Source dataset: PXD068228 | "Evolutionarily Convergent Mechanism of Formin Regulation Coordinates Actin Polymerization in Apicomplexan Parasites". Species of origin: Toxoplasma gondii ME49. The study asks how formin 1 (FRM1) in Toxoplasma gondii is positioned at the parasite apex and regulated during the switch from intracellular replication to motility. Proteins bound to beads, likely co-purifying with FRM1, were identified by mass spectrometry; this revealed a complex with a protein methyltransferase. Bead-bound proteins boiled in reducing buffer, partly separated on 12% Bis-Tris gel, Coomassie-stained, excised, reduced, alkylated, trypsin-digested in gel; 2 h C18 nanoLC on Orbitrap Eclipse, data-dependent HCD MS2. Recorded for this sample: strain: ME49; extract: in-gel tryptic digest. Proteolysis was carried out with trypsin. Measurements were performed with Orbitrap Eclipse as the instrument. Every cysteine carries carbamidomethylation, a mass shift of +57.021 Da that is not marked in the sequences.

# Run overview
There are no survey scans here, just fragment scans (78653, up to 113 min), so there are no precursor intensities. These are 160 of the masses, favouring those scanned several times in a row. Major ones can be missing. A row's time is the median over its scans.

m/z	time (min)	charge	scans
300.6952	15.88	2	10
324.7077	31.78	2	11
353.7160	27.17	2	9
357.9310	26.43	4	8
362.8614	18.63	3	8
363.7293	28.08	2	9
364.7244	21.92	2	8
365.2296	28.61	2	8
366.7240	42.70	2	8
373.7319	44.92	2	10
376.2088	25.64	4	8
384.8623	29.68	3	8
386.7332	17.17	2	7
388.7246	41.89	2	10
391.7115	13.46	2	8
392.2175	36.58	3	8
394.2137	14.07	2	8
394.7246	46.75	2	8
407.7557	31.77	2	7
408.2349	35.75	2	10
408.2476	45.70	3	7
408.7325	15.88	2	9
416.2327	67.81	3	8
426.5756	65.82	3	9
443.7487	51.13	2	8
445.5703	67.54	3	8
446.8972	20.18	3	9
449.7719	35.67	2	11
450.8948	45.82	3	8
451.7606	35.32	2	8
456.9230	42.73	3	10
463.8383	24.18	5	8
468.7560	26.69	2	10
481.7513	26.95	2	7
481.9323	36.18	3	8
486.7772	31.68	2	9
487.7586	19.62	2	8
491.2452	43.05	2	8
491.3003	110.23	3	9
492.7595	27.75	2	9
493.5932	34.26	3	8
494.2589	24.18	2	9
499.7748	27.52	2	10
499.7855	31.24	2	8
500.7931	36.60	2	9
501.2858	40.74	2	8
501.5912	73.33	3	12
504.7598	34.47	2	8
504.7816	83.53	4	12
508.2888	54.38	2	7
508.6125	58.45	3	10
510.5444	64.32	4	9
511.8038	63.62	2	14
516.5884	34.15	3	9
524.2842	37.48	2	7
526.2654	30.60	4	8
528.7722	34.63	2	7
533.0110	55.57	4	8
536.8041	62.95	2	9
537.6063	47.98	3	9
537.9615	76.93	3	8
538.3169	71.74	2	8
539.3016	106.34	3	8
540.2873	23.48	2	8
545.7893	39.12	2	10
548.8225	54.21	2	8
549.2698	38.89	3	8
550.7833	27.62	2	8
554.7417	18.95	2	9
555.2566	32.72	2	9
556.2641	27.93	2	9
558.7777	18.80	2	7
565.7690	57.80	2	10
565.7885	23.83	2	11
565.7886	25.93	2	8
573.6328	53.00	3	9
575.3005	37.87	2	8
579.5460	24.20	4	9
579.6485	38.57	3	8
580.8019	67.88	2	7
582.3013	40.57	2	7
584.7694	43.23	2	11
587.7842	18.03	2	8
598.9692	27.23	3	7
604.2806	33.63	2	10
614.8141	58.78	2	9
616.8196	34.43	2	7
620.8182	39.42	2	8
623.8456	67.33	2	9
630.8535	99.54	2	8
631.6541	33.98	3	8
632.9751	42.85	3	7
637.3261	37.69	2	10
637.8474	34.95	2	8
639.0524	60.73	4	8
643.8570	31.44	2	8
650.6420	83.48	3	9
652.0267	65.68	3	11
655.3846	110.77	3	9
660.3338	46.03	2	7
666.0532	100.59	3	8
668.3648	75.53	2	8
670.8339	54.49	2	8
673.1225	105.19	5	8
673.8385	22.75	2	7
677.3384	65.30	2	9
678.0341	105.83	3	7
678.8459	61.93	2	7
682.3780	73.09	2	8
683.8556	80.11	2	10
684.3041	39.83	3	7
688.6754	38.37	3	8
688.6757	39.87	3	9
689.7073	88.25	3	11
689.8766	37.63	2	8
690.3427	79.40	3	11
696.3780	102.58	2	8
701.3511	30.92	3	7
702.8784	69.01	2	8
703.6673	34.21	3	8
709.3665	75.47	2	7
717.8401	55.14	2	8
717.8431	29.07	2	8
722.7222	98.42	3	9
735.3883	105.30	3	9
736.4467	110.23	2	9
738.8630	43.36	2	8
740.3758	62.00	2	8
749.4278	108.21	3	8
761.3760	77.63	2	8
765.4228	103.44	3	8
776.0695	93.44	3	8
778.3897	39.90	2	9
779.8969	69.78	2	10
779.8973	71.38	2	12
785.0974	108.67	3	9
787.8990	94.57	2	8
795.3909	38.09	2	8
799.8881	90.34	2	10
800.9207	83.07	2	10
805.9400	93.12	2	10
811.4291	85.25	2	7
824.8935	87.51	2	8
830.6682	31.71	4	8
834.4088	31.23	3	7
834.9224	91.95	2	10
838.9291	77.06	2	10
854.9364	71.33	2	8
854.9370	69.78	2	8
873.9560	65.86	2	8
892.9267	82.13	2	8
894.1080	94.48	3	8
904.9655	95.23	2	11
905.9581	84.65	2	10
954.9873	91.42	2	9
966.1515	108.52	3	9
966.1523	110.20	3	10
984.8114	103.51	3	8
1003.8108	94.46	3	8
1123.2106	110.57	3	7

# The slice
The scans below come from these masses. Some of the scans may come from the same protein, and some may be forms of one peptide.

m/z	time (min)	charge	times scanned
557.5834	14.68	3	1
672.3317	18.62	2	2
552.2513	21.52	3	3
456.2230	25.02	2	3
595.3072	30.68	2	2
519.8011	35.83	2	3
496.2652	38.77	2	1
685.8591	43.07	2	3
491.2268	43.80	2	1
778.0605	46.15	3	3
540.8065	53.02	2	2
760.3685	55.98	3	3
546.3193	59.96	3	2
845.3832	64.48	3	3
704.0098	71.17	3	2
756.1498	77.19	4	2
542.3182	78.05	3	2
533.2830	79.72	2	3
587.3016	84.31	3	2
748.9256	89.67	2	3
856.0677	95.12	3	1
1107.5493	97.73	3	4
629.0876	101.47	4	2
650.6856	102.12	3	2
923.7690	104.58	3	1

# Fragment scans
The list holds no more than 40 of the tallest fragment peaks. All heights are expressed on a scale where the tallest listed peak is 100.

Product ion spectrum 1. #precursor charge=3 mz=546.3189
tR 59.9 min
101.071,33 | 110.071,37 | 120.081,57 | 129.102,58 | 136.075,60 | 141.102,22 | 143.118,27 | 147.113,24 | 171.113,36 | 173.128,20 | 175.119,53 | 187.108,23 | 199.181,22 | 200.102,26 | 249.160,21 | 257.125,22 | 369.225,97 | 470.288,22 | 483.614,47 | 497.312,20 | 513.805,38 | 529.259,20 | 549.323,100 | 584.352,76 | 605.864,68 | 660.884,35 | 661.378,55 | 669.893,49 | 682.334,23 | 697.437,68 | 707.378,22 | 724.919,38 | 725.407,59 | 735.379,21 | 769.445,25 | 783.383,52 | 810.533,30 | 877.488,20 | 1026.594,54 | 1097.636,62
Call: VAQQLASELLSKPPR
Est. probability: 0.99
Source protein: Transmembrane protein (TGME49_311210, S8EUS1)
Interpreted peaks:
  175.119 y1 +R
  369.225 y3 +PP
  497.312 y4 +K
  249.160 y4²⁺
  584.352 y5 +S
  697.437 y6 +L
  810.533 y7 +L
  470.288 y8²⁺ +E
  1026.594 y9 +S
  513.805 y9²⁺
  1097.636 y10 +A
  549.323 y10²⁺
  605.864 y11²⁺ +L
  669.893 y12²⁺ +Q
  769.445 y14²⁺ +AQ
  171.113 b2 +VA
  660.884 y12-H2O²⁺
  661.378 y12-NH3²⁺
  724.919 y13-H2O²⁺
  725.407 y13-NH3²⁺
  143.118 a2
  200.102 int AQ
  257.125 int QQ
  101.071 Imm-Q

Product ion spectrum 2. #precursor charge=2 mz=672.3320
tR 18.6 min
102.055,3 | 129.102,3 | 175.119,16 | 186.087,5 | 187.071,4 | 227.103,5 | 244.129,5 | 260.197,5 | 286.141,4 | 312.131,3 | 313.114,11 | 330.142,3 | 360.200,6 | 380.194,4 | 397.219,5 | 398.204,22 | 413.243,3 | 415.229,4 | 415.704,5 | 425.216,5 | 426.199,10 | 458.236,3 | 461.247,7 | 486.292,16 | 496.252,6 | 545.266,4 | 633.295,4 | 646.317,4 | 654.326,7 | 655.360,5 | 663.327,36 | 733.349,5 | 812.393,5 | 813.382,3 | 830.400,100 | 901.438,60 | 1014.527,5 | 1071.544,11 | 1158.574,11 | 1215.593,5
Call: QGSGIAPSTSGPER
Est. probability: 0.99
Source protein: Transmembrane protein (TGME49_311210, S8EUS1)
Interpreted peaks:
  175.119 y1 +R
  458.236 y4 +GPE
  545.266 y5 +S
  646.317 y6 +T
  733.349 y7 +S
  830.400 y8 +P
  415.704 y8²⁺
  901.438 y9 +A
  1014.527 y10 +I
  1071.544 y11 +G
  1158.574 y12 +S
  1215.593 y13 +G
  186.087 b2 +QG
  330.142 b4 +SG
  812.393 y8-H2O
  813.382 y8-NH3
  312.131 b4-H2O
  313.114 b4-NH3
  425.216 b5-H2O
  426.199 b5-NH3
  496.252 b6-H2O
  663.327 parent-H2O²⁺
  227.103 int PE
  286.141 int PST
  102.055 Imm-E

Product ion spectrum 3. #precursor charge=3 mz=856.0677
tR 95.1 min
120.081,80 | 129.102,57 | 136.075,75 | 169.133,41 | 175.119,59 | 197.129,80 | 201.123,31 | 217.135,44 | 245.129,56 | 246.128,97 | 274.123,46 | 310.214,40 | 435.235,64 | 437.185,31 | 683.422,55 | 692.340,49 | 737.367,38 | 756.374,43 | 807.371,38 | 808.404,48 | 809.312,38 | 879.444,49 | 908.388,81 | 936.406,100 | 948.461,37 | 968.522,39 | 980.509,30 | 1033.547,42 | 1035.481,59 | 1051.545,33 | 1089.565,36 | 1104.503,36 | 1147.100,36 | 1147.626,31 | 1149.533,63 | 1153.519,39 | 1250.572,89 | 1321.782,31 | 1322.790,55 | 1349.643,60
Call: CEEGGLYVPVIVTNVEDQEPYR
Est. probability: 0.90
Source protein: Transmembrane protein (TGME49_204340, S8F2P8)
Interpreted peaks:
  175.119 y1 +R
  435.235 y3 +PY
  692.340 y5 +QE
  807.371 y6 +D
  936.406 y7 +E
  1035.481 y8 +V
  1149.533 y9 +N
  1250.572 y10 +T
  1349.643 y11 +V
  879.444 y15²⁺
  809.312 b7
  908.388 b8 +V
  1104.503 b10 +PV
  169.133 int VP-CO
  197.129 int VP
  201.123 int VT
  310.214 int PVI
  136.075 Imm-Y

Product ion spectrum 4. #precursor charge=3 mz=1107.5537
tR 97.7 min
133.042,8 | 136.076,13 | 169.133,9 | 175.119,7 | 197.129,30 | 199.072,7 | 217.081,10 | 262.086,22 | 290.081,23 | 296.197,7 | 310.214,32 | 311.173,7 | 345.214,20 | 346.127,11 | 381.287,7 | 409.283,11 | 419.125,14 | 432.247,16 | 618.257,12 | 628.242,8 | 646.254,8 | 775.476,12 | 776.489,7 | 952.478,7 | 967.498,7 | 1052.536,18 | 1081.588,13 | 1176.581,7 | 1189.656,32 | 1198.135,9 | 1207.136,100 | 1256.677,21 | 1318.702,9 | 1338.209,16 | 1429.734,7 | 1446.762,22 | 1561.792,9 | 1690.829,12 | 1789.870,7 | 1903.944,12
Call: CEEGGLYVPVIVTNVEDQEPYRVELSPTK
Est. probability: 0.99
Source protein: Transmembrane protein (TGME49_204340, S8F2P8)
Interpreted peaks:
  345.214 y3 +PTK
  432.247 y4 +S
  1189.656 y10
  1318.702 y11 +E
  1446.762 y12 +Q
  1561.792 y13 +D
  1690.829 y14 +E
  1903.944 y16 +NV
  952.478 y16²⁺
  1052.536 y18²⁺ +VT
  1207.136 y21²⁺ +PVI
  1256.677 y22²⁺ +V
  1338.209 y23²⁺ +Y
  290.081 b2 +CE
  419.125 b3 +E
  646.254 b6 +GGL
  1429.734 y12-NH3
  1198.135 y21-H2O²⁺
  628.242 b6-H2O
  133.042 a1
  262.086 a2
  618.257 a6
  169.133 int VP-CO
  197.129 int VP
  296.197 int VPV
  310.214 int PVI
  409.283 int VPVI
  136.076 Imm-Y

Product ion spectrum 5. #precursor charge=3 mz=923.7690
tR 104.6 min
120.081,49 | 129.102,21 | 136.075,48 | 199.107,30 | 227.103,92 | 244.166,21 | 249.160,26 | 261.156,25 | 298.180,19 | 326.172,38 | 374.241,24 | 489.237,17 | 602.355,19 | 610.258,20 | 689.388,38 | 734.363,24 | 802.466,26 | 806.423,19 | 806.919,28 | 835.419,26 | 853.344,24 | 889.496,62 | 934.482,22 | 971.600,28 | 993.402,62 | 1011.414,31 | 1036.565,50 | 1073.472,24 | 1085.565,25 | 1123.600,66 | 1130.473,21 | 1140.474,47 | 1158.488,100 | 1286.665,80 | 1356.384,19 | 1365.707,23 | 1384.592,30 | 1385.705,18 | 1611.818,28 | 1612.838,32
Call: GHSEQAGADGTFPEVYSFSLSDLLNK
Est. probability: 0.99
Source protein: Transmembrane protein (TGME49_311210, S8EUS1)
Interpreted peaks:
  261.156 y2 +NK
  374.241 y3 +L
  244.166 y4²⁺ +L
  602.355 y5 +D
  689.388 y6 +S
  802.466 y7 +L
  889.496 y8 +S
  1036.565 y9 +F
  1123.600 y10 +S
  1286.665 y11 +Y
  1611.818 y14 +PEV
  806.423 y14²⁺
  610.258 b6
  853.344 b9 +GAD
  1011.414 b11 +GT
  1158.488 b12 +F
  1384.592 b14 +PE
  129.102 y1-H2O
  993.402 b11-H2O
  1140.474 b12-H2O
  199.107 int PE-CO
  227.103 int PE
  326.172 int PEV
  489.237 int PEVY
  120.081 Imm-F
  136.075 Imm-Y
  806.919 y14²⁺ 13C

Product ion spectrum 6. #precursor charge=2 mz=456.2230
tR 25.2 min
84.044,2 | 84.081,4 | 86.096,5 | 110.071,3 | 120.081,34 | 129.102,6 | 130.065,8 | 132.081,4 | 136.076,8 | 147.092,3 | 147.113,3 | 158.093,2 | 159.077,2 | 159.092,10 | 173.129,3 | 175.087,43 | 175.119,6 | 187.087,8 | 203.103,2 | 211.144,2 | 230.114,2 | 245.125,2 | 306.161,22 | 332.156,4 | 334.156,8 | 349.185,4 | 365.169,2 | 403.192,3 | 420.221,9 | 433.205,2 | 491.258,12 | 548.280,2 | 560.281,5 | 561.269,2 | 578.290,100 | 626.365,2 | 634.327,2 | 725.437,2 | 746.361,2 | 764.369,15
Call: FWSAASSR
Est. probability: 0.99
Source protein: Transmembrane protein (TGME49_204340, S8F2P8)
Interpreted peaks:
  175.119 y1 +R
  349.185 y3 +SS
  420.221 y4 +A
  491.258 y5 +A
  578.290 y6 +S
  764.369 y7 +W
  334.156 b2 +FW
  158.093 y1-NH3
  245.125 y2-NH3
  332.156 y3-NH3
  403.192 y4-NH3
  560.281 y6-H2O
  561.269 y6-NH3
  746.361 y7-H2O
  306.161 a2
  159.077 int SA
  230.114 int SAA
  120.081 Imm-F
  159.092 Imm-W

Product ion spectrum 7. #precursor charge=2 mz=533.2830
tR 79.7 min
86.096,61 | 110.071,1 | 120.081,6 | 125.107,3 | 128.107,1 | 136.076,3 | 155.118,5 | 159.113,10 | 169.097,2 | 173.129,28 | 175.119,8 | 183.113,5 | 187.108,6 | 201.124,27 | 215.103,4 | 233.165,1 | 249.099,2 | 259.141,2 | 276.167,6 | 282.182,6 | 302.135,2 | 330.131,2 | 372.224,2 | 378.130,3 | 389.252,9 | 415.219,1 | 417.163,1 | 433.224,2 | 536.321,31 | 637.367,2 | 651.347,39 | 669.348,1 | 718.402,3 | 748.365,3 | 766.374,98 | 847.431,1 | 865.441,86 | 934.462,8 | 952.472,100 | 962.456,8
Call: LSVDDFLTR
Est. probability: 0.99
Source protein: Transmembrane protein (TGME49_204340, S8F2P8)
Interpreted peaks:
  175.119 y1 +R
  276.167 y2 +T
  389.252 y3 +L
  536.321 y4 +F
  651.347 y5 +D
  766.374 y6 +D
  865.441 y7 +V
  433.224 y7²⁺
  952.472 y8 +S
  201.124 b2 +LS
  415.219 b4 +VD
  259.141 y2-NH3
  372.224 y3-NH3
  748.365 y6-H2O
  847.431 y7-H2O
  934.462 y8-H2O
  183.113 b2-H2O
  282.182 b3-H2O
  173.129 a2
  159.113 int SV-CO
  169.097 int SV-H2O
  187.108 int SV
  215.103 int VD
  302.135 int SVD
  330.131 int VDD
  378.130 int DDF
  417.163 int SVDD
  86.096 Imm-L/I
  120.081 Imm-F

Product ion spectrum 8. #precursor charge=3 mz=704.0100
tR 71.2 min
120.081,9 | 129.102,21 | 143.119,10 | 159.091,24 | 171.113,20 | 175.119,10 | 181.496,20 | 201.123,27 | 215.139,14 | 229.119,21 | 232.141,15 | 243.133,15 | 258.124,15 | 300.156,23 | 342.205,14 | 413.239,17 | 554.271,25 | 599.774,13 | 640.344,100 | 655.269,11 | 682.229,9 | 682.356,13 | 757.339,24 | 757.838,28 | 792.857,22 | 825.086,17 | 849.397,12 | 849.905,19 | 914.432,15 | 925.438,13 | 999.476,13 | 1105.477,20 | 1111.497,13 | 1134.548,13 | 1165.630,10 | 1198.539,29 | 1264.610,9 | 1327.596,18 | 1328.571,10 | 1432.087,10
Call: IGIELAWESGEGGEKPYM[+15.9949]K
Est. probability: 0.99
Source protein: Transmembrane protein (TGME49_204340, S8F2P8)
Interpreted peaks:
  554.271 y4
  682.356 y5 +K
  925.438 y8 +GGE
  1111.497 y10 +GE
  1198.539 y11 +S
  599.774 y11²⁺
  1327.596 y12 +E
  757.339 y13²⁺ +W
  792.857 y14²⁺ +A
  849.397 y15²⁺ +L
  171.113 b2 +IG
  413.239 b4 +IE
  129.102 y1-H2O
  1134.548 y11-CH4SO
  143.119 a2
  300.156 int GIE
  159.091 Imm-W
  757.838 y13²⁺ 13C
  849.905 y15²⁺ 13C

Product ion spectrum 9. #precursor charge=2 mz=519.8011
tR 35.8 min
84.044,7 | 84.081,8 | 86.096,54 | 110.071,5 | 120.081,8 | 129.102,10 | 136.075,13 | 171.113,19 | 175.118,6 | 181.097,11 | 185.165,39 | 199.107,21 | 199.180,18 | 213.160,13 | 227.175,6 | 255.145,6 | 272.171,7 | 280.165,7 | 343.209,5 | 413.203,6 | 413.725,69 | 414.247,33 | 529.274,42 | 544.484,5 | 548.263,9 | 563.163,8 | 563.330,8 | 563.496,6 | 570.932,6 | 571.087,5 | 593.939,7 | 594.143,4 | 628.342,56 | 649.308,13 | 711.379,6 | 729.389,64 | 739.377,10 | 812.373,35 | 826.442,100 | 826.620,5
Call: IVPTVDAAPR
Est. probability: 0.99
Source protein: Transmembrane protein (TGME49_204340, S8F2P8)
Interpreted peaks:
  175.118 y1 +R
  272.171 y2 +P
  343.209 y3 +A
  414.247 y4 +A
  529.274 y5 +D
  628.342 y6 +V
  729.389 y7 +T
  826.442 y8 +P
  413.725 y8²⁺
  213.160 b2 +IV
  255.145 y2-NH3
  711.379 y7-H2O
  185.165 a2
  171.113 int PT-CO
  181.097 int PT-H2O
  199.107 int PT
  413.203 int PTVD
  86.096 Imm-L/I

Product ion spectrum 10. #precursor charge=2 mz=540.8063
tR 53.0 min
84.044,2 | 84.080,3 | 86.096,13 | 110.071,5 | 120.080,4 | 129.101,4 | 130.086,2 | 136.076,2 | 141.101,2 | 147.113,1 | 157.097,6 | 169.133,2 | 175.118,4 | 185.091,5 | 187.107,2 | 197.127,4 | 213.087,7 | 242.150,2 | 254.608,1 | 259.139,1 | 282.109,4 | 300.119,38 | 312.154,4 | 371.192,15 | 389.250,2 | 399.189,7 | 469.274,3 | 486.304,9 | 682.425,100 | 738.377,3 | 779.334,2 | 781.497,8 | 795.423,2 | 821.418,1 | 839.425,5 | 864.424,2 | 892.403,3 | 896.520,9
Call: SPDVPVPLTR
Est. probability: 0.99
Source protein: Transmembrane protein (TGME49_311210, S8EUS1)
Interpreted peaks:
  175.118 y1 +R
  389.250 y3 +LT
  486.304 y4 +P
  682.425 y6 +PV
  781.497 y7 +V
  896.520 y8 +D
  185.091 b2 +SP
  300.119 b3 +D
  399.189 b4 +V
  259.139 y2-NH3
  469.274 y4-NH3
  282.109 b3-H2O
  157.097 a2
  371.192 a4
  169.133 int VP-CO
  197.127 int VP
  213.087 int PD
  312.154 int PDV
  86.096 Imm-L/I

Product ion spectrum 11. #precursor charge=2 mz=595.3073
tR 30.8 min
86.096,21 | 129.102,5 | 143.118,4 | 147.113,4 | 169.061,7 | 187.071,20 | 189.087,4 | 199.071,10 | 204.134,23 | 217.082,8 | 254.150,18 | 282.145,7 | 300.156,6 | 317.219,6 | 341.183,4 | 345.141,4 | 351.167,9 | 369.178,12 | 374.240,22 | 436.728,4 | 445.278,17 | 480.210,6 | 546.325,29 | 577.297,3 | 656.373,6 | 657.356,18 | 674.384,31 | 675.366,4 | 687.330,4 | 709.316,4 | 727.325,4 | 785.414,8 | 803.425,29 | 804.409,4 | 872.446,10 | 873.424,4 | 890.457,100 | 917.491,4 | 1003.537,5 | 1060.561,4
Call: EGISEQTAGLGK
Est. probability: 0.99
Source protein: Transmembrane protein (TGME49_311210, S8EUS1)
Interpreted peaks:
  147.113 y1 +K
  204.134 y2 +G
  317.219 y3 +L
  374.240 y4 +G
  445.278 y5 +A
  546.325 y6 +T
  674.384 y7 +Q
  803.425 y8 +E
  890.457 y9 +S
  1003.537 y10 +I
  1060.561 y11 +G
  187.071 b2 +EG
  300.156 b3 +I
  129.102 y1-H2O
  656.373 y7-H2O
  657.356 y7-NH3
  785.414 y8-H2O
  872.446 y9-H2O
  873.424 y9-NH3
  436.728 y9-H2O²⁺
  169.061 b2-H2O
  282.145 b3-H2O
  369.178 b4-H2O
  727.325 b7-H2O
  189.087 int SE-CO
  199.071 int SE-H2O
  217.082 int SE
  345.141 int SEQ
  86.096 Imm-L/I

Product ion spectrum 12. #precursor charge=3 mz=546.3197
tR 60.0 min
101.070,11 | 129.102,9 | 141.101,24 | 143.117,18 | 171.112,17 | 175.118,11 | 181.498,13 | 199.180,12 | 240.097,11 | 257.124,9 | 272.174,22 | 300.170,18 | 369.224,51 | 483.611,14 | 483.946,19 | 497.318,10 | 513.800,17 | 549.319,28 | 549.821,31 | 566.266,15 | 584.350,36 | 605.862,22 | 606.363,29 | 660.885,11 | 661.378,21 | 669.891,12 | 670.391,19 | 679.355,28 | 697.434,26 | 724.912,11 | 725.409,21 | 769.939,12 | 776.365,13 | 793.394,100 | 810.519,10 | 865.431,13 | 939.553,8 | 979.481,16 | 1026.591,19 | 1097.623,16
The same precursor as scan 1 and at about the same time. Shared peaks include scan 1's y6, y7, y9, y9²⁺, y10, y10²⁺, y11²⁺ and y12²⁺.
Call: VAQQLASELLSKPPR
Est. probability: 0.99
Source protein: Transmembrane protein (TGME49_311210, S8EUS1)
Interpreted peaks:
  175.118 y1 +R
  272.174 y2 +P
  369.224 y3 +P
  497.318 y4 +K
  584.350 y5 +S
  697.434 y6 +L
  810.519 y7 +L
  939.553 y8 +E
  1026.591 y9 +S
  513.800 y9²⁺
  1097.623 y10 +A
  549.319 y10²⁺
  605.862 y11²⁺ +L
  669.891 y12²⁺ +Q
  171.112 b2 +VA
  660.885 y12-H2O²⁺
  661.378 y12-NH3²⁺
  724.912 y13-H2O²⁺
  725.409 y13-NH3²⁺
  143.117 a2
  257.124 int QQ
  101.070 Imm-Q
  549.821 y10²⁺ 13C
  606.363 y11²⁺ 13C
  670.391 y12²⁺ 13C

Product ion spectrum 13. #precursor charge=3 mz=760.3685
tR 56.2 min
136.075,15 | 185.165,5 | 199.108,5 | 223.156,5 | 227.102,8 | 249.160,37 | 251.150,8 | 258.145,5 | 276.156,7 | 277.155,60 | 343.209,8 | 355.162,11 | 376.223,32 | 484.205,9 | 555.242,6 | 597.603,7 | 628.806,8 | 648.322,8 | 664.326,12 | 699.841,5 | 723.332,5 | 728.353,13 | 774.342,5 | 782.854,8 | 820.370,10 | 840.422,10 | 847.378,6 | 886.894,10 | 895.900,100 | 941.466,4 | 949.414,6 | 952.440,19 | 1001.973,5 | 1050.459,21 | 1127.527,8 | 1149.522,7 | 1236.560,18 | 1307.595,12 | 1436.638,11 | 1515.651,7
Call: LYVIPEQEASVTEGDKEDEK
Est. probability: 0.99
Source protein: Transmembrane protein (TGME49_204340, S8F2P8)
Interpreted peaks:
  276.156 y2 +EK
  648.322 y5 +KED
  820.370 y7 +GD
  949.414 y8 +E
  1050.459 y9 +T
  1149.522 y10 +V
  1236.560 y11 +S
  1307.595 y12 +A
  1436.638 y13 +E
  782.854 y14²⁺ +Q
  847.378 y15²⁺ +E
  895.900 y16²⁺ +P
  952.440 y17²⁺ +I
  1001.973 y18²⁺ +V
  277.155 b2 +LY
  376.223 b3 +V
  258.145 y2-H2O
  774.342 y14-NH3²⁺
  886.894 y16-H2O²⁺
  249.160 a2
  199.108 int PE-CO
  227.102 int PE
  355.162 int PEQ
  484.205 int PEQE
  555.242 int PEQEA
  136.075 Imm-Y

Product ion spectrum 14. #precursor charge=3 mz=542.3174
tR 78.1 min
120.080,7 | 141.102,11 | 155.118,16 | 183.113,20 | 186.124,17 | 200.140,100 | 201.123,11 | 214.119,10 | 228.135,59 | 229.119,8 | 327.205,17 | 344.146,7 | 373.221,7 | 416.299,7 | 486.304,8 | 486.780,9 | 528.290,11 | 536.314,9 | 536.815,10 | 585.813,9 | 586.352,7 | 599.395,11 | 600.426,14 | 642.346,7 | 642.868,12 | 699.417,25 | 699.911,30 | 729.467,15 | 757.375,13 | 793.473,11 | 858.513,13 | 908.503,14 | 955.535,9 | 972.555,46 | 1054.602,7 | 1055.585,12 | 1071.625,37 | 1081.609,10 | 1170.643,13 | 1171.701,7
Call: NILNVVNEEALLRK
Est. probability: 0.99
Source protein: Transmembrane protein (TGME49_204340, S8F2P8)
Interpreted peaks:
  416.299 y3 +LRK
  600.426 y5 +AL
  729.467 y6 +E
  858.513 y7 +E
  972.555 y8 +N
  486.780 y8²⁺
  1071.625 y9 +V
  536.314 y9²⁺
  642.868 y11²⁺ +NV
  699.417 y12²⁺ +L
  228.135 b2 +NI
  955.535 y8-NH3
  1054.602 y9-NH3
  200.140 a2
  186.124 int NV-CO
  214.119 int NV
  327.205 int LNV
  536.815 y9²⁺ 13C
Another precursor seems to contribute: IDDLDFDGHLLTPR [z=3] - b2 229.119, b3 344.146, y3 373.221, y4 486.304, y5 599.395, y7 793.473, y8 908.503

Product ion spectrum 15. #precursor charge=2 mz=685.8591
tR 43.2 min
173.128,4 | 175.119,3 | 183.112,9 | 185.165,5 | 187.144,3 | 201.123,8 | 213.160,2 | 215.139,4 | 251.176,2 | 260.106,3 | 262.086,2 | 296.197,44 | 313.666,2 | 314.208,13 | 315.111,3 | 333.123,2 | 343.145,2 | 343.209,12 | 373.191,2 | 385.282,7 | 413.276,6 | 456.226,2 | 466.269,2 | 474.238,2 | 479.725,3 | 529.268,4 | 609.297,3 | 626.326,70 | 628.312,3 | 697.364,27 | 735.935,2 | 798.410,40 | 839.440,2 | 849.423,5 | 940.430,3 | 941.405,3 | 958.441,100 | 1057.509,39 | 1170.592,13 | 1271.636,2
Call: VTLVCTAPGEPAR
Est. probability: 0.99
Source protein: Transmembrane protein (TGME49_204340, S8F2P8)
Interpreted peaks:
  175.119 y1 +R
  343.209 y3 +PA
  529.268 y5 +GE
  626.326 y6 +P
  313.666 y6²⁺
  697.364 y7 +A
  798.410 y8 +T
  958.441 y9 +C
  479.725 y9²⁺
  1057.509 y10 +V
  1170.592 y11 +L
  1271.636 y12 +T
  201.123 b2 +VT
  314.208 b3 +L
  413.276 b4 +V
  609.297 y6-NH3
  940.430 y9-H2O
  183.112 b2-H2O
  296.197 b3-H2O
  173.128 a2
  385.282 a4
  185.165 int LV-CO
  187.144 int TL-CO
  213.160 int LV
  215.139 int TL
  260.106 int VC
  262.086 int CT
  315.111 int CTA-H2O
  333.123 int CTA
  373.191 int LVC
  474.238 int TLVC

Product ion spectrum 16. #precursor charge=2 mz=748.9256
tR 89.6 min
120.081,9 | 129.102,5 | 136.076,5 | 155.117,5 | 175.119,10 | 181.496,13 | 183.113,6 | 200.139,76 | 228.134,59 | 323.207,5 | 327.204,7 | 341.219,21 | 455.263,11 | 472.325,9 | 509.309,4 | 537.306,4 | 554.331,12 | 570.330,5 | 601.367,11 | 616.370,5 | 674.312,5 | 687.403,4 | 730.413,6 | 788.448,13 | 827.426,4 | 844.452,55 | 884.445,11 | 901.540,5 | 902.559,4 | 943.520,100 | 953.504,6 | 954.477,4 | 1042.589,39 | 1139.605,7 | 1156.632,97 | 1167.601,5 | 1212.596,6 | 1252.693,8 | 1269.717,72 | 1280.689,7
Compared with scan 14, the neutral mass is about 128.09 Da lighter. Shared peaks include that scan's b2. Moved by the same mass: scan 14's y5 to 472.325 (y4 here), y6 to 601.367 (y5 here), y7 to 730.413 (y6 here), y8 to 844.452 (y7 here), y9 to 943.520 (y8 here).
Call: NILNVVNEEALLR
Est. probability: 0.99
Source protein: Transmembrane protein (TGME49_204340, S8F2P8)
Interpreted peaks:
  175.119 y1 +R
  472.325 y4 +ALL
  601.367 y5 +E
  730.413 y6 +E
  844.452 y7 +N
  943.520 y8 +V
  1042.589 y9 +V
  1156.632 y10 +N
  1269.717 y11 +L
  228.134 b2 +NI
  341.219 b3 +L
  455.263 b4 +N
  554.331 b5 +V
  827.426 y7-NH3
  1139.605 y10-NH3
  1252.693 y11-NH3
  323.207 b3-H2O
  537.306 b5-NH3
  200.139 a2
  327.204 int LNV

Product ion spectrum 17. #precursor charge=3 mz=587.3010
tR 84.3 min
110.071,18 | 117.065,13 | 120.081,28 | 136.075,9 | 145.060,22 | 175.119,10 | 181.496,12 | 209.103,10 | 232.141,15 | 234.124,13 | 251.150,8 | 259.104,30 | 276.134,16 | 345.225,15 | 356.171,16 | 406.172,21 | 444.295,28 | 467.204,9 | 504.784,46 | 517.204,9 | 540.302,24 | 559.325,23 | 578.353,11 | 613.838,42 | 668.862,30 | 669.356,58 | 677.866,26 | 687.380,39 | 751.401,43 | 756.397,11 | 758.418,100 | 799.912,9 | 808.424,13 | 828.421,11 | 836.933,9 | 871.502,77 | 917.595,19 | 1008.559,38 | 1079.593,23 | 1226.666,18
Call: SGNFQFAHLAQDVLGR
Est. probability: 0.99
Source protein: Transmembrane protein (TGME49_311210, S8EUS1)
Interpreted peaks:
  175.119 y1 +R
  232.141 y2 +G
  345.225 y3 +L
  444.295 y4 +V
  559.325 y5 +D
  687.380 y6 +Q
  758.418 y7 +A
  871.502 y8 +L
  1008.559 y9 +H
  504.784 y9²⁺
  1079.593 y10 +A
  540.302 y10²⁺
  1226.666 y11 +F
  613.838 y11²⁺
  677.866 y12²⁺ +Q
  751.401 y13²⁺ +F
  808.424 y14²⁺ +N
  836.933 y15²⁺ +G
  145.060 b2 +SG
  259.104 b3 +N
  406.172 b4 +F
  668.862 y12-H2O²⁺
  799.912 y14-NH3²⁺
  828.421 y15-NH3²⁺
  517.204 b5-NH3
  117.065 a2
  209.103 int AH
  251.150 int HL
  276.134 int FQ
  356.171 int FAH
  110.071 Imm-H
  120.081 Imm-F

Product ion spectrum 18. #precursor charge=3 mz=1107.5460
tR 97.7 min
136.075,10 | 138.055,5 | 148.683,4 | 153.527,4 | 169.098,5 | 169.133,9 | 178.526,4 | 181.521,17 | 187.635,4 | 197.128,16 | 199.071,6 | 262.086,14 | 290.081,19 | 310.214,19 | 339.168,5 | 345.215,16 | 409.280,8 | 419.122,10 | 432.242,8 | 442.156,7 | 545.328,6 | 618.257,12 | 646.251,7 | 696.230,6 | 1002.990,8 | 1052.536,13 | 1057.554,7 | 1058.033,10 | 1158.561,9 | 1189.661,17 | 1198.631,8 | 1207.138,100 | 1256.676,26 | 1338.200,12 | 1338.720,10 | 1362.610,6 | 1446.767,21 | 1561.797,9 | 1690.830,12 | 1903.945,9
The same precursor as scan 4 and at about the same time. Recurring here: that scan's y12, y13, y14, y16, y18²⁺, y21²⁺, y22²⁺ and y23²⁺.
Call: CEEGGLYVPVIVTNVEDQEPYRVELSPTK
Est. probability: 0.99
Source protein: Transmembrane protein (TGME49_204340, S8F2P8)
Interpreted peaks:
  345.215 y3 +PTK
  432.242 y4 +S
  545.328 y5 +L
  1189.661 y10
  1446.767 y12 +QE
  1561.797 y13 +D
  1690.830 y14 +E
  1903.945 y16 +NV
  1002.990 y17²⁺ +T
  1052.536 y18²⁺ +V
  1207.138 y21²⁺ +PVI
  1256.676 y22²⁺ +V
  1338.200 y23²⁺ +Y
  290.081 b2 +CE
  419.122 b3 +E
  646.251 b6 +GGL
  1198.631 y21-NH3²⁺
  262.086 a2
  618.257 a6
  169.133 int VP-CO
  197.128 int VP
  310.214 int PVI
  409.280 int VPVI
  136.075 Imm-Y

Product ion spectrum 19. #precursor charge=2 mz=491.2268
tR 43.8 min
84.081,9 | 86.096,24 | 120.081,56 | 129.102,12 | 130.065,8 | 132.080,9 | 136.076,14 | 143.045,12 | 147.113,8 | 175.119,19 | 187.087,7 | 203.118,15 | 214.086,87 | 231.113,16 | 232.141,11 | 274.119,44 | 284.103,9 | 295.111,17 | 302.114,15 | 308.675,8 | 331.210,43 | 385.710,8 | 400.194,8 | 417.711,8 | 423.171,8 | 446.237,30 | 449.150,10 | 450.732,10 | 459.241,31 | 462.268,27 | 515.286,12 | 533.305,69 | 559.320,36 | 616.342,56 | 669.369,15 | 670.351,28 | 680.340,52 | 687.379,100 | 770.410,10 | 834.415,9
Call: DWM[+15.9949]ASLSR
Est. probability: 0.99
Source protein: Transmembrane protein (TGME49_204340, S8F2P8)
Interpreted peaks:
  175.119 y1 +R
  462.268 y4 +SLS
  533.305 y5 +A
  680.340 y6 +M[+15.9949]
  302.114 b2 +DW
  449.150 b3 +M[+15.9949]
  616.342 y6-CH4SO
  284.103 b2-H2O
  274.119 a2
  86.096 Imm-L/I
Another precursor seems to contribute: FM[+15.9949]QLDVGR [z=2] - y2 232.141, b2 295.111, y3 331.210, b3 423.171, y4 446.237, y5 559.320, y6 687.379, y7 834.415

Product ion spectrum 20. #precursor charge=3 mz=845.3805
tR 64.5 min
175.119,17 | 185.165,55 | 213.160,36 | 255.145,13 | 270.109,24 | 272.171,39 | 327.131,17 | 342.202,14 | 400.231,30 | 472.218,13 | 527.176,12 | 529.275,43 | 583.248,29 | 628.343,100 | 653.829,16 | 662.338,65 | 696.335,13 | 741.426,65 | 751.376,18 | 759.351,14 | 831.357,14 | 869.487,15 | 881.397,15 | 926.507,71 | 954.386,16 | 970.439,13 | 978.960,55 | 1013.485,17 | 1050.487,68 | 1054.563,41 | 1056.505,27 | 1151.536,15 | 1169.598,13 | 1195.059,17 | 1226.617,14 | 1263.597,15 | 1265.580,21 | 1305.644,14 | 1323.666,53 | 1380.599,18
Call: SSDGSEYLDEQPGDGAGQIVEQPR
Est. probability: 0.99
Source protein: Transmembrane protein (TGME49_204340, S8F2P8)
Interpreted peaks:
  175.119 y1 +R
  272.171 y2 +P
  400.231 y3 +Q
  529.275 y4 +E
  628.343 y5 +V
  741.426 y6 +I
  869.487 y7 +Q
  926.507 y8 +G
  1054.563 y10 +GA
  1169.598 y11 +D
  1226.617 y12 +G
  1323.666 y13 +P
  662.338 y13²⁺
  255.145 y2-NH3
  653.829 y13-NH3²⁺
  270.109 int PGD
  327.131 int PGDG
Another precursor seems to contribute: VLEVNAVEHGSSTVPVVGSHDNTPSDEANYVR [z=4] - b2 213.160, b3 342.202, y6 751.376, y9 1050.487, y10 1151.536, y11 1265.580, y12 1380.599

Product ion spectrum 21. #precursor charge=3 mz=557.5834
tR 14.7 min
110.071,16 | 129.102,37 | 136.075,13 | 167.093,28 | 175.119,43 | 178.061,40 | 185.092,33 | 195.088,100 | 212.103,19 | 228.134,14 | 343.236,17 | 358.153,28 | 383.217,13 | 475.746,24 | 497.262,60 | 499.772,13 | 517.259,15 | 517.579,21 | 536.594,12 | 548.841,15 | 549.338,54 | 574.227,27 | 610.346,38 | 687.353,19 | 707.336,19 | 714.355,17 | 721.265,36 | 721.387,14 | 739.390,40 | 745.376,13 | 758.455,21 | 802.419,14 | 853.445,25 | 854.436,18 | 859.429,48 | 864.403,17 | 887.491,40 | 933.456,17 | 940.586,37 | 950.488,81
Call: GHYSEM[+15.9949]PNELNHAR
Est. probability: 0.99
Source protein: Transmembrane protein (TGME49_204340, S8F2P8)
Interpreted peaks:
  175.119 y1 +R
  383.217 y3 +HA
  497.262 y4 +N
  610.346 y5 +L
  739.390 y6 +E
  950.488 y8 +PN
  475.746 y8²⁺
  195.088 b2 +GH
  358.153 b3 +Y
  574.227 b5 +SE
  721.265 b6 +M[+15.9949]
  933.456 y8-NH3
  167.093 a2
  212.103 int PN
  228.134 int LN
  110.071 Imm-H
  136.075 Imm-Y

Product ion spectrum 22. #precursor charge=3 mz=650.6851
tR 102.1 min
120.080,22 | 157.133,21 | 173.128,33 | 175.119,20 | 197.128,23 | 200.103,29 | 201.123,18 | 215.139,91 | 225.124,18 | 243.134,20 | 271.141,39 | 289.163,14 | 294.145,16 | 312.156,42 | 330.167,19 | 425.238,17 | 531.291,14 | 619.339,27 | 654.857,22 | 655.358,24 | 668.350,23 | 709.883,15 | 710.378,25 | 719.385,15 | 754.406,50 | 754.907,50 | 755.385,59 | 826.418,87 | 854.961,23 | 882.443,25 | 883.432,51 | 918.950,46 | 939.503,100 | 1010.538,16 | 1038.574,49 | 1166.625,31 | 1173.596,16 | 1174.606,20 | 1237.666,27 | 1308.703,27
Call: ELSIAQAAQVLASHLENR
Est. probability: 0.99
Source protein: Transmembrane protein (TGME49_311210, S8EUS1)
Interpreted peaks:
  175.119 y1 +R
  289.163 y2 +N
  531.291 y4 +LE
  668.350 y5 +H
  755.385 y6 +S
  826.418 y7 +A
  939.503 y8 +L
  1038.574 y9 +V
  1166.625 y10 +Q
  1237.666 y11 +A
  619.339 y11²⁺
  1308.703 y12 +A
  654.857 y12²⁺
  754.406 y14²⁺ +AQ
  243.134 b2 +EL
  330.167 b3 +S
  709.883 y13-H2O²⁺
  225.124 b2-H2O
  312.156 b3-H2O
  425.238 b4-H2O
  215.139 a2
  173.128 int LS-CO
  200.103 int AQ
  201.123 int LS
  271.141 int AQA
  655.358 y12²⁺ 13C
  754.907 y14²⁺ 13C

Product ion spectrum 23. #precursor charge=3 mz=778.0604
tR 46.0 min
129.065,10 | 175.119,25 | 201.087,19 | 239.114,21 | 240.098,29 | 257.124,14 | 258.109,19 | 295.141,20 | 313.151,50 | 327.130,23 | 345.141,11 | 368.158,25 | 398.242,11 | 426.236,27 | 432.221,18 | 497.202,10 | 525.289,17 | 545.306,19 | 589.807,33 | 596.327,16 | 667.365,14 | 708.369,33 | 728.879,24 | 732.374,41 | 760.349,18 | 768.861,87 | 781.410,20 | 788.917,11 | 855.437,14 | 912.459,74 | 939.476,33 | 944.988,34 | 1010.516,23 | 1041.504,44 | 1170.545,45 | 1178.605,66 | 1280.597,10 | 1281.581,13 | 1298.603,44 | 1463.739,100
Call: AEGSVPSQIPSTPAAGTNAAAAAHR
Est. probability: 0.99
Source protein: Transmembrane protein (TGME49_311210, S8EUS1)
Interpreted peaks:
  175.119 y1 +R
  525.289 y5
  596.327 y6 +A
  667.365 y7 +A
  781.410 y8 +N
  939.476 y10 +GT
  1010.516 y11 +A
  1178.605 y13 +PA
  589.807 y13²⁺
  1463.739 y16 +PST
  732.374 y16²⁺
  788.917 y17²⁺ +I
  944.988 y20²⁺ +PSQ
  201.087 b2 +AE
  258.109 b3 +G
  345.141 b4 +S
  240.098 b3-H2O
  327.130 b4-H2O
  129.065 int AG
  295.141 int PSQ-H2O
  313.151 int PSQ
  426.236 int PSQI
Another precursor seems to contribute: QQQEEGFYLQER [z=2] - b2 257.124, y3 432.221, y4 545.306, y5 708.369, y6 855.437, y7 912.459, y8 1041.504, y9 1170.545, y10 1298.603

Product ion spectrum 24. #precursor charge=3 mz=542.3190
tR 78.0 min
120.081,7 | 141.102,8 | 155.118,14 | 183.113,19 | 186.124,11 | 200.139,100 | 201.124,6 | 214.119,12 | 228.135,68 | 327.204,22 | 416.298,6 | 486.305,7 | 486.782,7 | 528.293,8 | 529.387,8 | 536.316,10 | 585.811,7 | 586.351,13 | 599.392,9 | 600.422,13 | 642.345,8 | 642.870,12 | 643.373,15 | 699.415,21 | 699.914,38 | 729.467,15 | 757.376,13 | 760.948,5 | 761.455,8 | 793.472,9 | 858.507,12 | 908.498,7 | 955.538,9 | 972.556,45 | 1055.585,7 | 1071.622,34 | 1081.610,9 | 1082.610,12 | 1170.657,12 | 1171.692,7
The same precursor as scan 14 and at about the same time. Recurring here: scan 14's y6, y7, y8, y8²⁺, y9, y9²⁺, y11²⁺ and y12²⁺.
Call: NILNVVNEEALLRK
Est. probability: 0.99
Source protein: Transmembrane protein (TGME49_204340, S8F2P8)
Interpreted peaks:
  416.298 y3 +LRK
  529.387 y4 +L
  600.422 y5 +A
  729.467 y6 +E
  858.507 y7 +E
  972.556 y8 +N
  486.782 y8²⁺
  1071.622 y9 +V
  536.316 y9²⁺
  642.870 y11²⁺ +NV
  699.415 y12²⁺ +L
  228.135 b2 +NI
  955.538 y8-NH3
  200.139 a2
  186.124 int NV-CO
  214.119 int NV
  327.204 int LNV
  643.373 y11²⁺ 13C
Another precursor seems to contribute: IDDLDFDGHLLTPR [z=3] - y4 486.305, y5 599.392, y7 793.472, y8 908.498

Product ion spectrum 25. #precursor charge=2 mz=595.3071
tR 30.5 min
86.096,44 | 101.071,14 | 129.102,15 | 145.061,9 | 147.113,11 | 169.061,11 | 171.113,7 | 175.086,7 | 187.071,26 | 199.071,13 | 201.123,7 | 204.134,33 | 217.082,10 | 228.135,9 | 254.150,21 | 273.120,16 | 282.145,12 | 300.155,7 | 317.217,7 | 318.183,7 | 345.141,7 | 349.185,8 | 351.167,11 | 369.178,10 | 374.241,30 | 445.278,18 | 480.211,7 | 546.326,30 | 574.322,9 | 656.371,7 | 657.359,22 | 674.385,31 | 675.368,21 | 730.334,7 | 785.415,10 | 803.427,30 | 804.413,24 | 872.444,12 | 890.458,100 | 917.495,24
The same precursor as scan 11 and at about the same time. Shared peaks include scan 11's y2, y3, y4, y5, y6, y7, y8 and y9.
Call: EGISEQTAGLGK
Est. probability: 0.99
Source protein: Transmembrane protein (TGME49_311210, S8EUS1)
Interpreted peaks:
  147.113 y1 +K
  204.134 y2 +G
  317.217 y3 +L
  374.241 y4 +G
  445.278 y5 +A
  546.326 y6 +T
  674.385 y7 +Q
  803.427 y8 +E
  890.458 y9 +S
  187.071 b2 +EG
  300.155 b3 +I
  129.102 y1-H2O
  656.371 y7-H2O
  657.359 y7-NH3
  785.415 y8-H2O
  872.444 y9-H2O
  169.061 b2-H2O
  282.145 b3-H2O
  369.178 b4-H2O
  171.113 int GI
  199.071 int SE-H2O
  201.123 int IS
  217.082 int SE
  228.135 int GLG
  345.141 int SEQ
  86.096 Imm-L/I
  101.071 Imm-Q

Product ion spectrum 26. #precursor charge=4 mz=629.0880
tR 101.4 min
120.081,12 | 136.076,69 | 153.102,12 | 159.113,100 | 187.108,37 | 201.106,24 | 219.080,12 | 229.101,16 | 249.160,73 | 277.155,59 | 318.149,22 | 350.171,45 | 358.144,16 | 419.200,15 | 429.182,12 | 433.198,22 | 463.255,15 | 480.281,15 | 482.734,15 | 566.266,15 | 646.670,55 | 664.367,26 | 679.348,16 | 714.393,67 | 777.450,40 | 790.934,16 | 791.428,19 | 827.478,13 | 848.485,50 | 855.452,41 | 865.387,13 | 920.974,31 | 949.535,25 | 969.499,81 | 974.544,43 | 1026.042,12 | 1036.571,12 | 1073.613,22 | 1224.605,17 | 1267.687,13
Call: SVYIIPMEALEGHVFLPHGYLK
Est. probability: 0.99
Source protein: Transmembrane protein (TGME49_204340, S8F2P8)
Interpreted peaks:
  480.281 y4
  714.393 y6 +PH
  827.478 y7 +L
  974.544 y8 +F
  1073.613 y9 +V
  1267.687 y11 +GH
  790.934 y14²⁺ +ALE
  855.452 y15²⁺ +E
  920.974 y16²⁺ +M
  969.499 y17²⁺ +P
  646.670 y17³⁺
  1026.042 y18²⁺ +I
  187.108 b2 +SV
  350.171 b3 +Y
  463.255 b4 +I
  159.113 a2
  201.106 int PM-CO
  229.101 int PM
  249.160 int YI-CO
  277.155 int YI
  358.144 int PME
  429.182 int PMEA
  120.081 Imm-F
  136.076 Imm-Y

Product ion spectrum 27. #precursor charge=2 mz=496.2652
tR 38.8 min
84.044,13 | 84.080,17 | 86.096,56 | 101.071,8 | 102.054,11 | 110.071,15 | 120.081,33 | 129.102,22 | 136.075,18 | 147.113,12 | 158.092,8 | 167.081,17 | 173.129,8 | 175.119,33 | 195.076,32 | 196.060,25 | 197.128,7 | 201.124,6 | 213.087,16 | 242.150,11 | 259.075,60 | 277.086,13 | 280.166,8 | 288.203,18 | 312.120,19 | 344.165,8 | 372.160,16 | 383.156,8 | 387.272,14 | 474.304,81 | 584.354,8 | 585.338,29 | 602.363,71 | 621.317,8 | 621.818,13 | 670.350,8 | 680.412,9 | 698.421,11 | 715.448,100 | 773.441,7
Call: EM[+15.9949]LQSVLR
Est. probability: 0.99
Source protein: Transmembrane protein (TGME49_311210, S8EUS1)
Interpreted peaks:
  175.119 y1 +R
  288.203 y2 +L
  387.272 y3 +V
  474.304 y4 +S
  602.363 y5 +Q
  715.448 y6 +L
  277.086 b2 +EM[+15.9949]
  158.092 y1-NH3
  584.354 y5-H2O
  585.338 y5-NH3
  698.421 y6-NH3
  213.087 b2-CH4SO
  259.075 b2-H2O
  372.160 b3-H2O
  102.054 a1
  242.150 int LQ
  84.044 Imm-E-H2O
  86.096 Imm-L/I
  101.071 Imm-Q

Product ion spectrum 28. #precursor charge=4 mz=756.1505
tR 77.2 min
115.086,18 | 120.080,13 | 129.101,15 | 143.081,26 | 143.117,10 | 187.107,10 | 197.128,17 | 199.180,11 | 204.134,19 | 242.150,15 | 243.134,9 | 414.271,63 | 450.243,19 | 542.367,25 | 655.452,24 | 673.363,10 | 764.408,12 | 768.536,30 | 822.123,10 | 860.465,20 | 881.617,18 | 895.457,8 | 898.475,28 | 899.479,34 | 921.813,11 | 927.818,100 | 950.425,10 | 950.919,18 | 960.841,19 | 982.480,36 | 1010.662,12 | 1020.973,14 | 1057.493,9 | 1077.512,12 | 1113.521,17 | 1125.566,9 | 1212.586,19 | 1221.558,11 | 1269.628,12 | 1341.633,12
Call: AAVSDDGDAVRPTVVEGEDQELLLKPIGK
Est. probability: 0.90
Source protein: Transmembrane protein (TGME49_204340, S8F2P8)
Interpreted peaks:
  204.134 y2 +GK
  414.271 y4 +PI
  542.367 y5 +K
  655.452 y6 +L
  768.536 y7 +L
  881.617 y8 +L
  1010.662 y9 +E
  898.475 y25³⁺
  143.081 b2 +AA
  242.150 b3 +V
  1057.493 b11
  129.101 y1-H2O
  187.107 y2-NH3
  115.086 a2

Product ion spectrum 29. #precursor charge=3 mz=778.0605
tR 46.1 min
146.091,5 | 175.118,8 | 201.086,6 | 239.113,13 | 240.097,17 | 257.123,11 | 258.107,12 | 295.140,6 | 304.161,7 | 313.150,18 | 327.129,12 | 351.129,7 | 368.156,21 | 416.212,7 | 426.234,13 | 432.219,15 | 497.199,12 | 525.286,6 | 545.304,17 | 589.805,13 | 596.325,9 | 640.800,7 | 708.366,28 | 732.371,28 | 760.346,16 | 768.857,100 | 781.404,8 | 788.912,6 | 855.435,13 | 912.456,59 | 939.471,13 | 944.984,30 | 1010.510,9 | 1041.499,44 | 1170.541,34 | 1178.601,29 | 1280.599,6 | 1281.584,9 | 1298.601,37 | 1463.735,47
The same precursor as scan 23 and at about the same time. The peaks in common include scan 23's y10, y11, y13, y13²⁺, y16, y16²⁺, y17²⁺ and y20²⁺.
Call: AEGSVPSQIPSTPAAGTNAAAAAHR
Est. probability: 0.99
Source protein: Transmembrane protein (TGME49_311210, S8EUS1)
Interpreted peaks:
  175.118 y1 +R
  525.286 y5
  596.325 y6 +A
  781.404 y8 +NA
  939.471 y10 +GT
  1010.510 y11 +A
  1178.601 y13 +PA
  589.805 y13²⁺
  1463.735 y16 +PST
  732.371 y16²⁺
  788.912 y17²⁺ +I
  944.984 y20²⁺ +PSQ
  201.086 b2 +AE
  258.107 b3 +G
  240.097 b3-H2O
  327.129 b4-H2O
  295.140 int PSQ-H2O
  313.150 int PSQ
  426.234 int PSQI
Another precursor seems to contribute: QQQEEGFYLQER [z=2] - b2 257.123, y2 304.161, y3 432.219, y4 545.304, y5 708.366, y6 855.435, y7 912.456, y8 1041.499, y9 1170.541, y10 1298.601

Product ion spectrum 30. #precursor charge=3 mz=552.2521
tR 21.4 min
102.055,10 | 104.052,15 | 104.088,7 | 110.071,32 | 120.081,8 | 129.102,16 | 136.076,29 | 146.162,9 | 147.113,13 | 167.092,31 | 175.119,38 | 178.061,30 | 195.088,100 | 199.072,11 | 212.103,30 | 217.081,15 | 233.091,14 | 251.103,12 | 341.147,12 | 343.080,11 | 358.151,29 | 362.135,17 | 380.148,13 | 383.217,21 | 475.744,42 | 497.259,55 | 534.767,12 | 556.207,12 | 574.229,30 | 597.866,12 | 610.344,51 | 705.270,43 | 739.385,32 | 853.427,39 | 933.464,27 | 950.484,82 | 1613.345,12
Relative to scan 21, this peptide measures about 15.99 Da lighter. The peaks in common include that scan's b5, y1, y3, y4, y5, y6, y8 and y8²⁺. Moved by the same mass: that scan's b6 to 705.270.
Call: GHYSEMPNELNHAR
Est. probability: 0.99
Source protein: Transmembrane protein (TGME49_204340, S8F2P8)
Interpreted peaks:
  175.119 y1 +R
  383.217 y3 +HA
  497.259 y4 +N
  610.344 y5 +L
  739.385 y6 +E
  853.427 y7 +N
  950.484 y8 +P
  475.744 y8²⁺
  195.088 b2 +GH
  358.151 b3 +Y
  574.229 b5 +SE
  705.270 b6 +M
  933.464 y8-NH3
  167.092 a2
  199.072 int SE-H2O
  212.103 int PN
  217.081 int SE
  233.091 int YS-H2O
  251.103 int YS
  341.147 int PNE
  362.135 int YSE-H2O
  380.148 int YSE
  102.055 Imm-E
  104.052 Imm-M
  110.071 Imm-H
  136.076 Imm-Y

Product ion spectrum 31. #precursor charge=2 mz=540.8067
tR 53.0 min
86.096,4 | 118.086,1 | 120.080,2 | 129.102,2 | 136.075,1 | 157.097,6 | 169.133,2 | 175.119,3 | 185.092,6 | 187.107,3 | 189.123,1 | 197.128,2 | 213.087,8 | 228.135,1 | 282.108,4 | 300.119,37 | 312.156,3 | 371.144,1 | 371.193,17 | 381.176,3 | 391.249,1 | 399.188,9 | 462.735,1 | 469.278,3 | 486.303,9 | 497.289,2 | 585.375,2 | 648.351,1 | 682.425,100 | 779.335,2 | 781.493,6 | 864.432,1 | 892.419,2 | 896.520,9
The same precursor as scan 10 and at about the same time. Recurring here: that scan's b2, b3, b4, y1, y4, y6, y7 and y8.
Call: SPDVPVPLTR
Est. probability: 0.99
Source protein: Transmembrane protein (TGME49_311210, S8EUS1)
Interpreted peaks:
  175.119 y1 +R
  486.303 y4 +PLT
  585.375 y5 +V
  682.425 y6 +P
  781.493 y7 +V
  391.249 y7²⁺
  896.520 y8 +D
  497.289 y9²⁺ +P
  185.092 b2 +SP
  300.119 b3 +D
  399.188 b4 +V
  469.278 y4-NH3
  282.108 b3-H2O
  381.176 b4-H2O
  157.097 a2
  371.193 a4
  169.133 int VP-CO
  197.128 int VP
  213.087 int PD
  312.156 int PDV
  86.096 Imm-L/I

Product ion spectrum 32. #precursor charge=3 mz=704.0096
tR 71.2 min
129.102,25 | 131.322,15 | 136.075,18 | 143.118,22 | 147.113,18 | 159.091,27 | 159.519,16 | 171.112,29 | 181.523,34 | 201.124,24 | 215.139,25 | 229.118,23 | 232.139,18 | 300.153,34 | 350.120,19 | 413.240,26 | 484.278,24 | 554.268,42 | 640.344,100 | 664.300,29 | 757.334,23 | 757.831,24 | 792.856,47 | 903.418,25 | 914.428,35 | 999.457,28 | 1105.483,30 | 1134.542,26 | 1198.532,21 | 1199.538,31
The same precursor as scan 8 and at about the same time. Shared peaks include that scan's b2, b4, y4, y11, y13²⁺ and y14²⁺.
Call: IGIELAWESGEGGEKPYM[+15.9949]K
Est. probability: 0.90
Source protein: Transmembrane protein (TGME49_204340, S8F2P8)
Interpreted peaks:
  147.113 y1 +K
  554.268 y4 +PYM[+15.9949]
  1198.532 y11
  664.300 y12²⁺ +E
  757.334 y13²⁺ +W
  792.856 y14²⁺ +A
  171.112 b2 +IG
  413.240 b4 +IE
  129.102 y1-H2O
  1134.542 y11-CH4SO
  143.118 a2
  300.153 int GIE
  136.075 Imm-Y
  159.091 Imm-W
  757.831 y13²⁺ 13C
  1199.538 y11 13C

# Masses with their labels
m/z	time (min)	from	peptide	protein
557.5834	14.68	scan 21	GHYSEM[+15.9949]PNELNHAR	Transmembrane protein (S8F2P8)
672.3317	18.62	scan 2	QGSGIAPSTSGPER	Transmembrane protein (S8EUS1)
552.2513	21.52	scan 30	GHYSEMPNELNHAR	Transmembrane protein (S8F2P8)
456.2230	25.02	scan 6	FWSAASSR	Transmembrane protein (S8F2P8)
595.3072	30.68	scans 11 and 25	EGISEQTAGLGK	Transmembrane protein (S8EUS1)
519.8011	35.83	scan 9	IVPTVDAAPR	Transmembrane protein (S8F2P8)
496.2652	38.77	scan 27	EM[+15.9949]LQSVLR	Transmembrane protein (S8EUS1)
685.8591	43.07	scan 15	VTLVCTAPGEPAR	Transmembrane protein (S8F2P8)
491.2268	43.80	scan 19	DWM[+15.9949]ASLSR	Transmembrane protein (S8F2P8)
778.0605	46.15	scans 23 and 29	AEGSVPSQIPSTPAAGTNAAAAAHR	Transmembrane protein (S8EUS1)
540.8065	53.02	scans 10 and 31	SPDVPVPLTR	Transmembrane protein (S8EUS1)
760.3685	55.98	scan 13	LYVIPEQEASVTEGDKEDEK	Transmembrane protein (S8F2P8)
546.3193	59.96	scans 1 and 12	VAQQLASELLSKPPR	Transmembrane protein (S8EUS1)
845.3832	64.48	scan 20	SSDGSEYLDEQPGDGAGQIVEQPR	Transmembrane protein (S8F2P8)
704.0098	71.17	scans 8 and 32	IGIELAWESGEGGEKPYM[+15.9949]K	Transmembrane protein (S8F2P8)
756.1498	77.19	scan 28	AAVSDDGDAVRPTVVEGEDQELLLKPIGK	Transmembrane protein (S8F2P8)
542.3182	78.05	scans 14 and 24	NILNVVNEEALLRK	Transmembrane protein (S8F2P8)
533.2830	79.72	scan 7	LSVDDFLTR	Transmembrane protein (S8F2P8)
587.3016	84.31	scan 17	SGNFQFAHLAQDVLGR	Transmembrane protein (S8EUS1)
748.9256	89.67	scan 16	NILNVVNEEALLR	Transmembrane protein (S8F2P8)
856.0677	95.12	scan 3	CEEGGLYVPVIVTNVEDQEPYR	Transmembrane protein (S8F2P8)
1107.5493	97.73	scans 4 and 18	CEEGGLYVPVIVTNVEDQEPYRVELSPTK	Transmembrane protein (S8F2P8)
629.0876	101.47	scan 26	SVYIIPMEALEGHVFLPHGYLK	Transmembrane protein (S8F2P8)
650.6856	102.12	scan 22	ELSIAQAAQVLASHLENR	Transmembrane protein (S8EUS1)
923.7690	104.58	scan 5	GHSEQAGADGTFPEVYSFSLSDLLNK	Transmembrane protein (S8EUS1)

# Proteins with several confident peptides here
- Scans 1, 2, 5, 10, 11, 12, 17, 22, 23, 25, 27, 29 and 31: 9 peptides of Transmembrane protein (TGME49_311210, S8EUS1). These scans cover residues 1335-1348, 1366-1390, 1396-1431, 1512-1519, 1542-1571, 1622-1636 and 1738-1753 of its 1818 residues.
- Scans 3, 4, 6, 7, 8, 9, 13, 14, 15, 16, 18, 19, 20, 21, 24, 26, 28, 30 and 32: 15 peptides of Transmembrane protein (TGME49_204340, S8F2P8). These scans cover residues 98-121, 164-192, 244-251, 253-266, 271-326, 330-385, 392-400 and 404-426 of its 877 residues.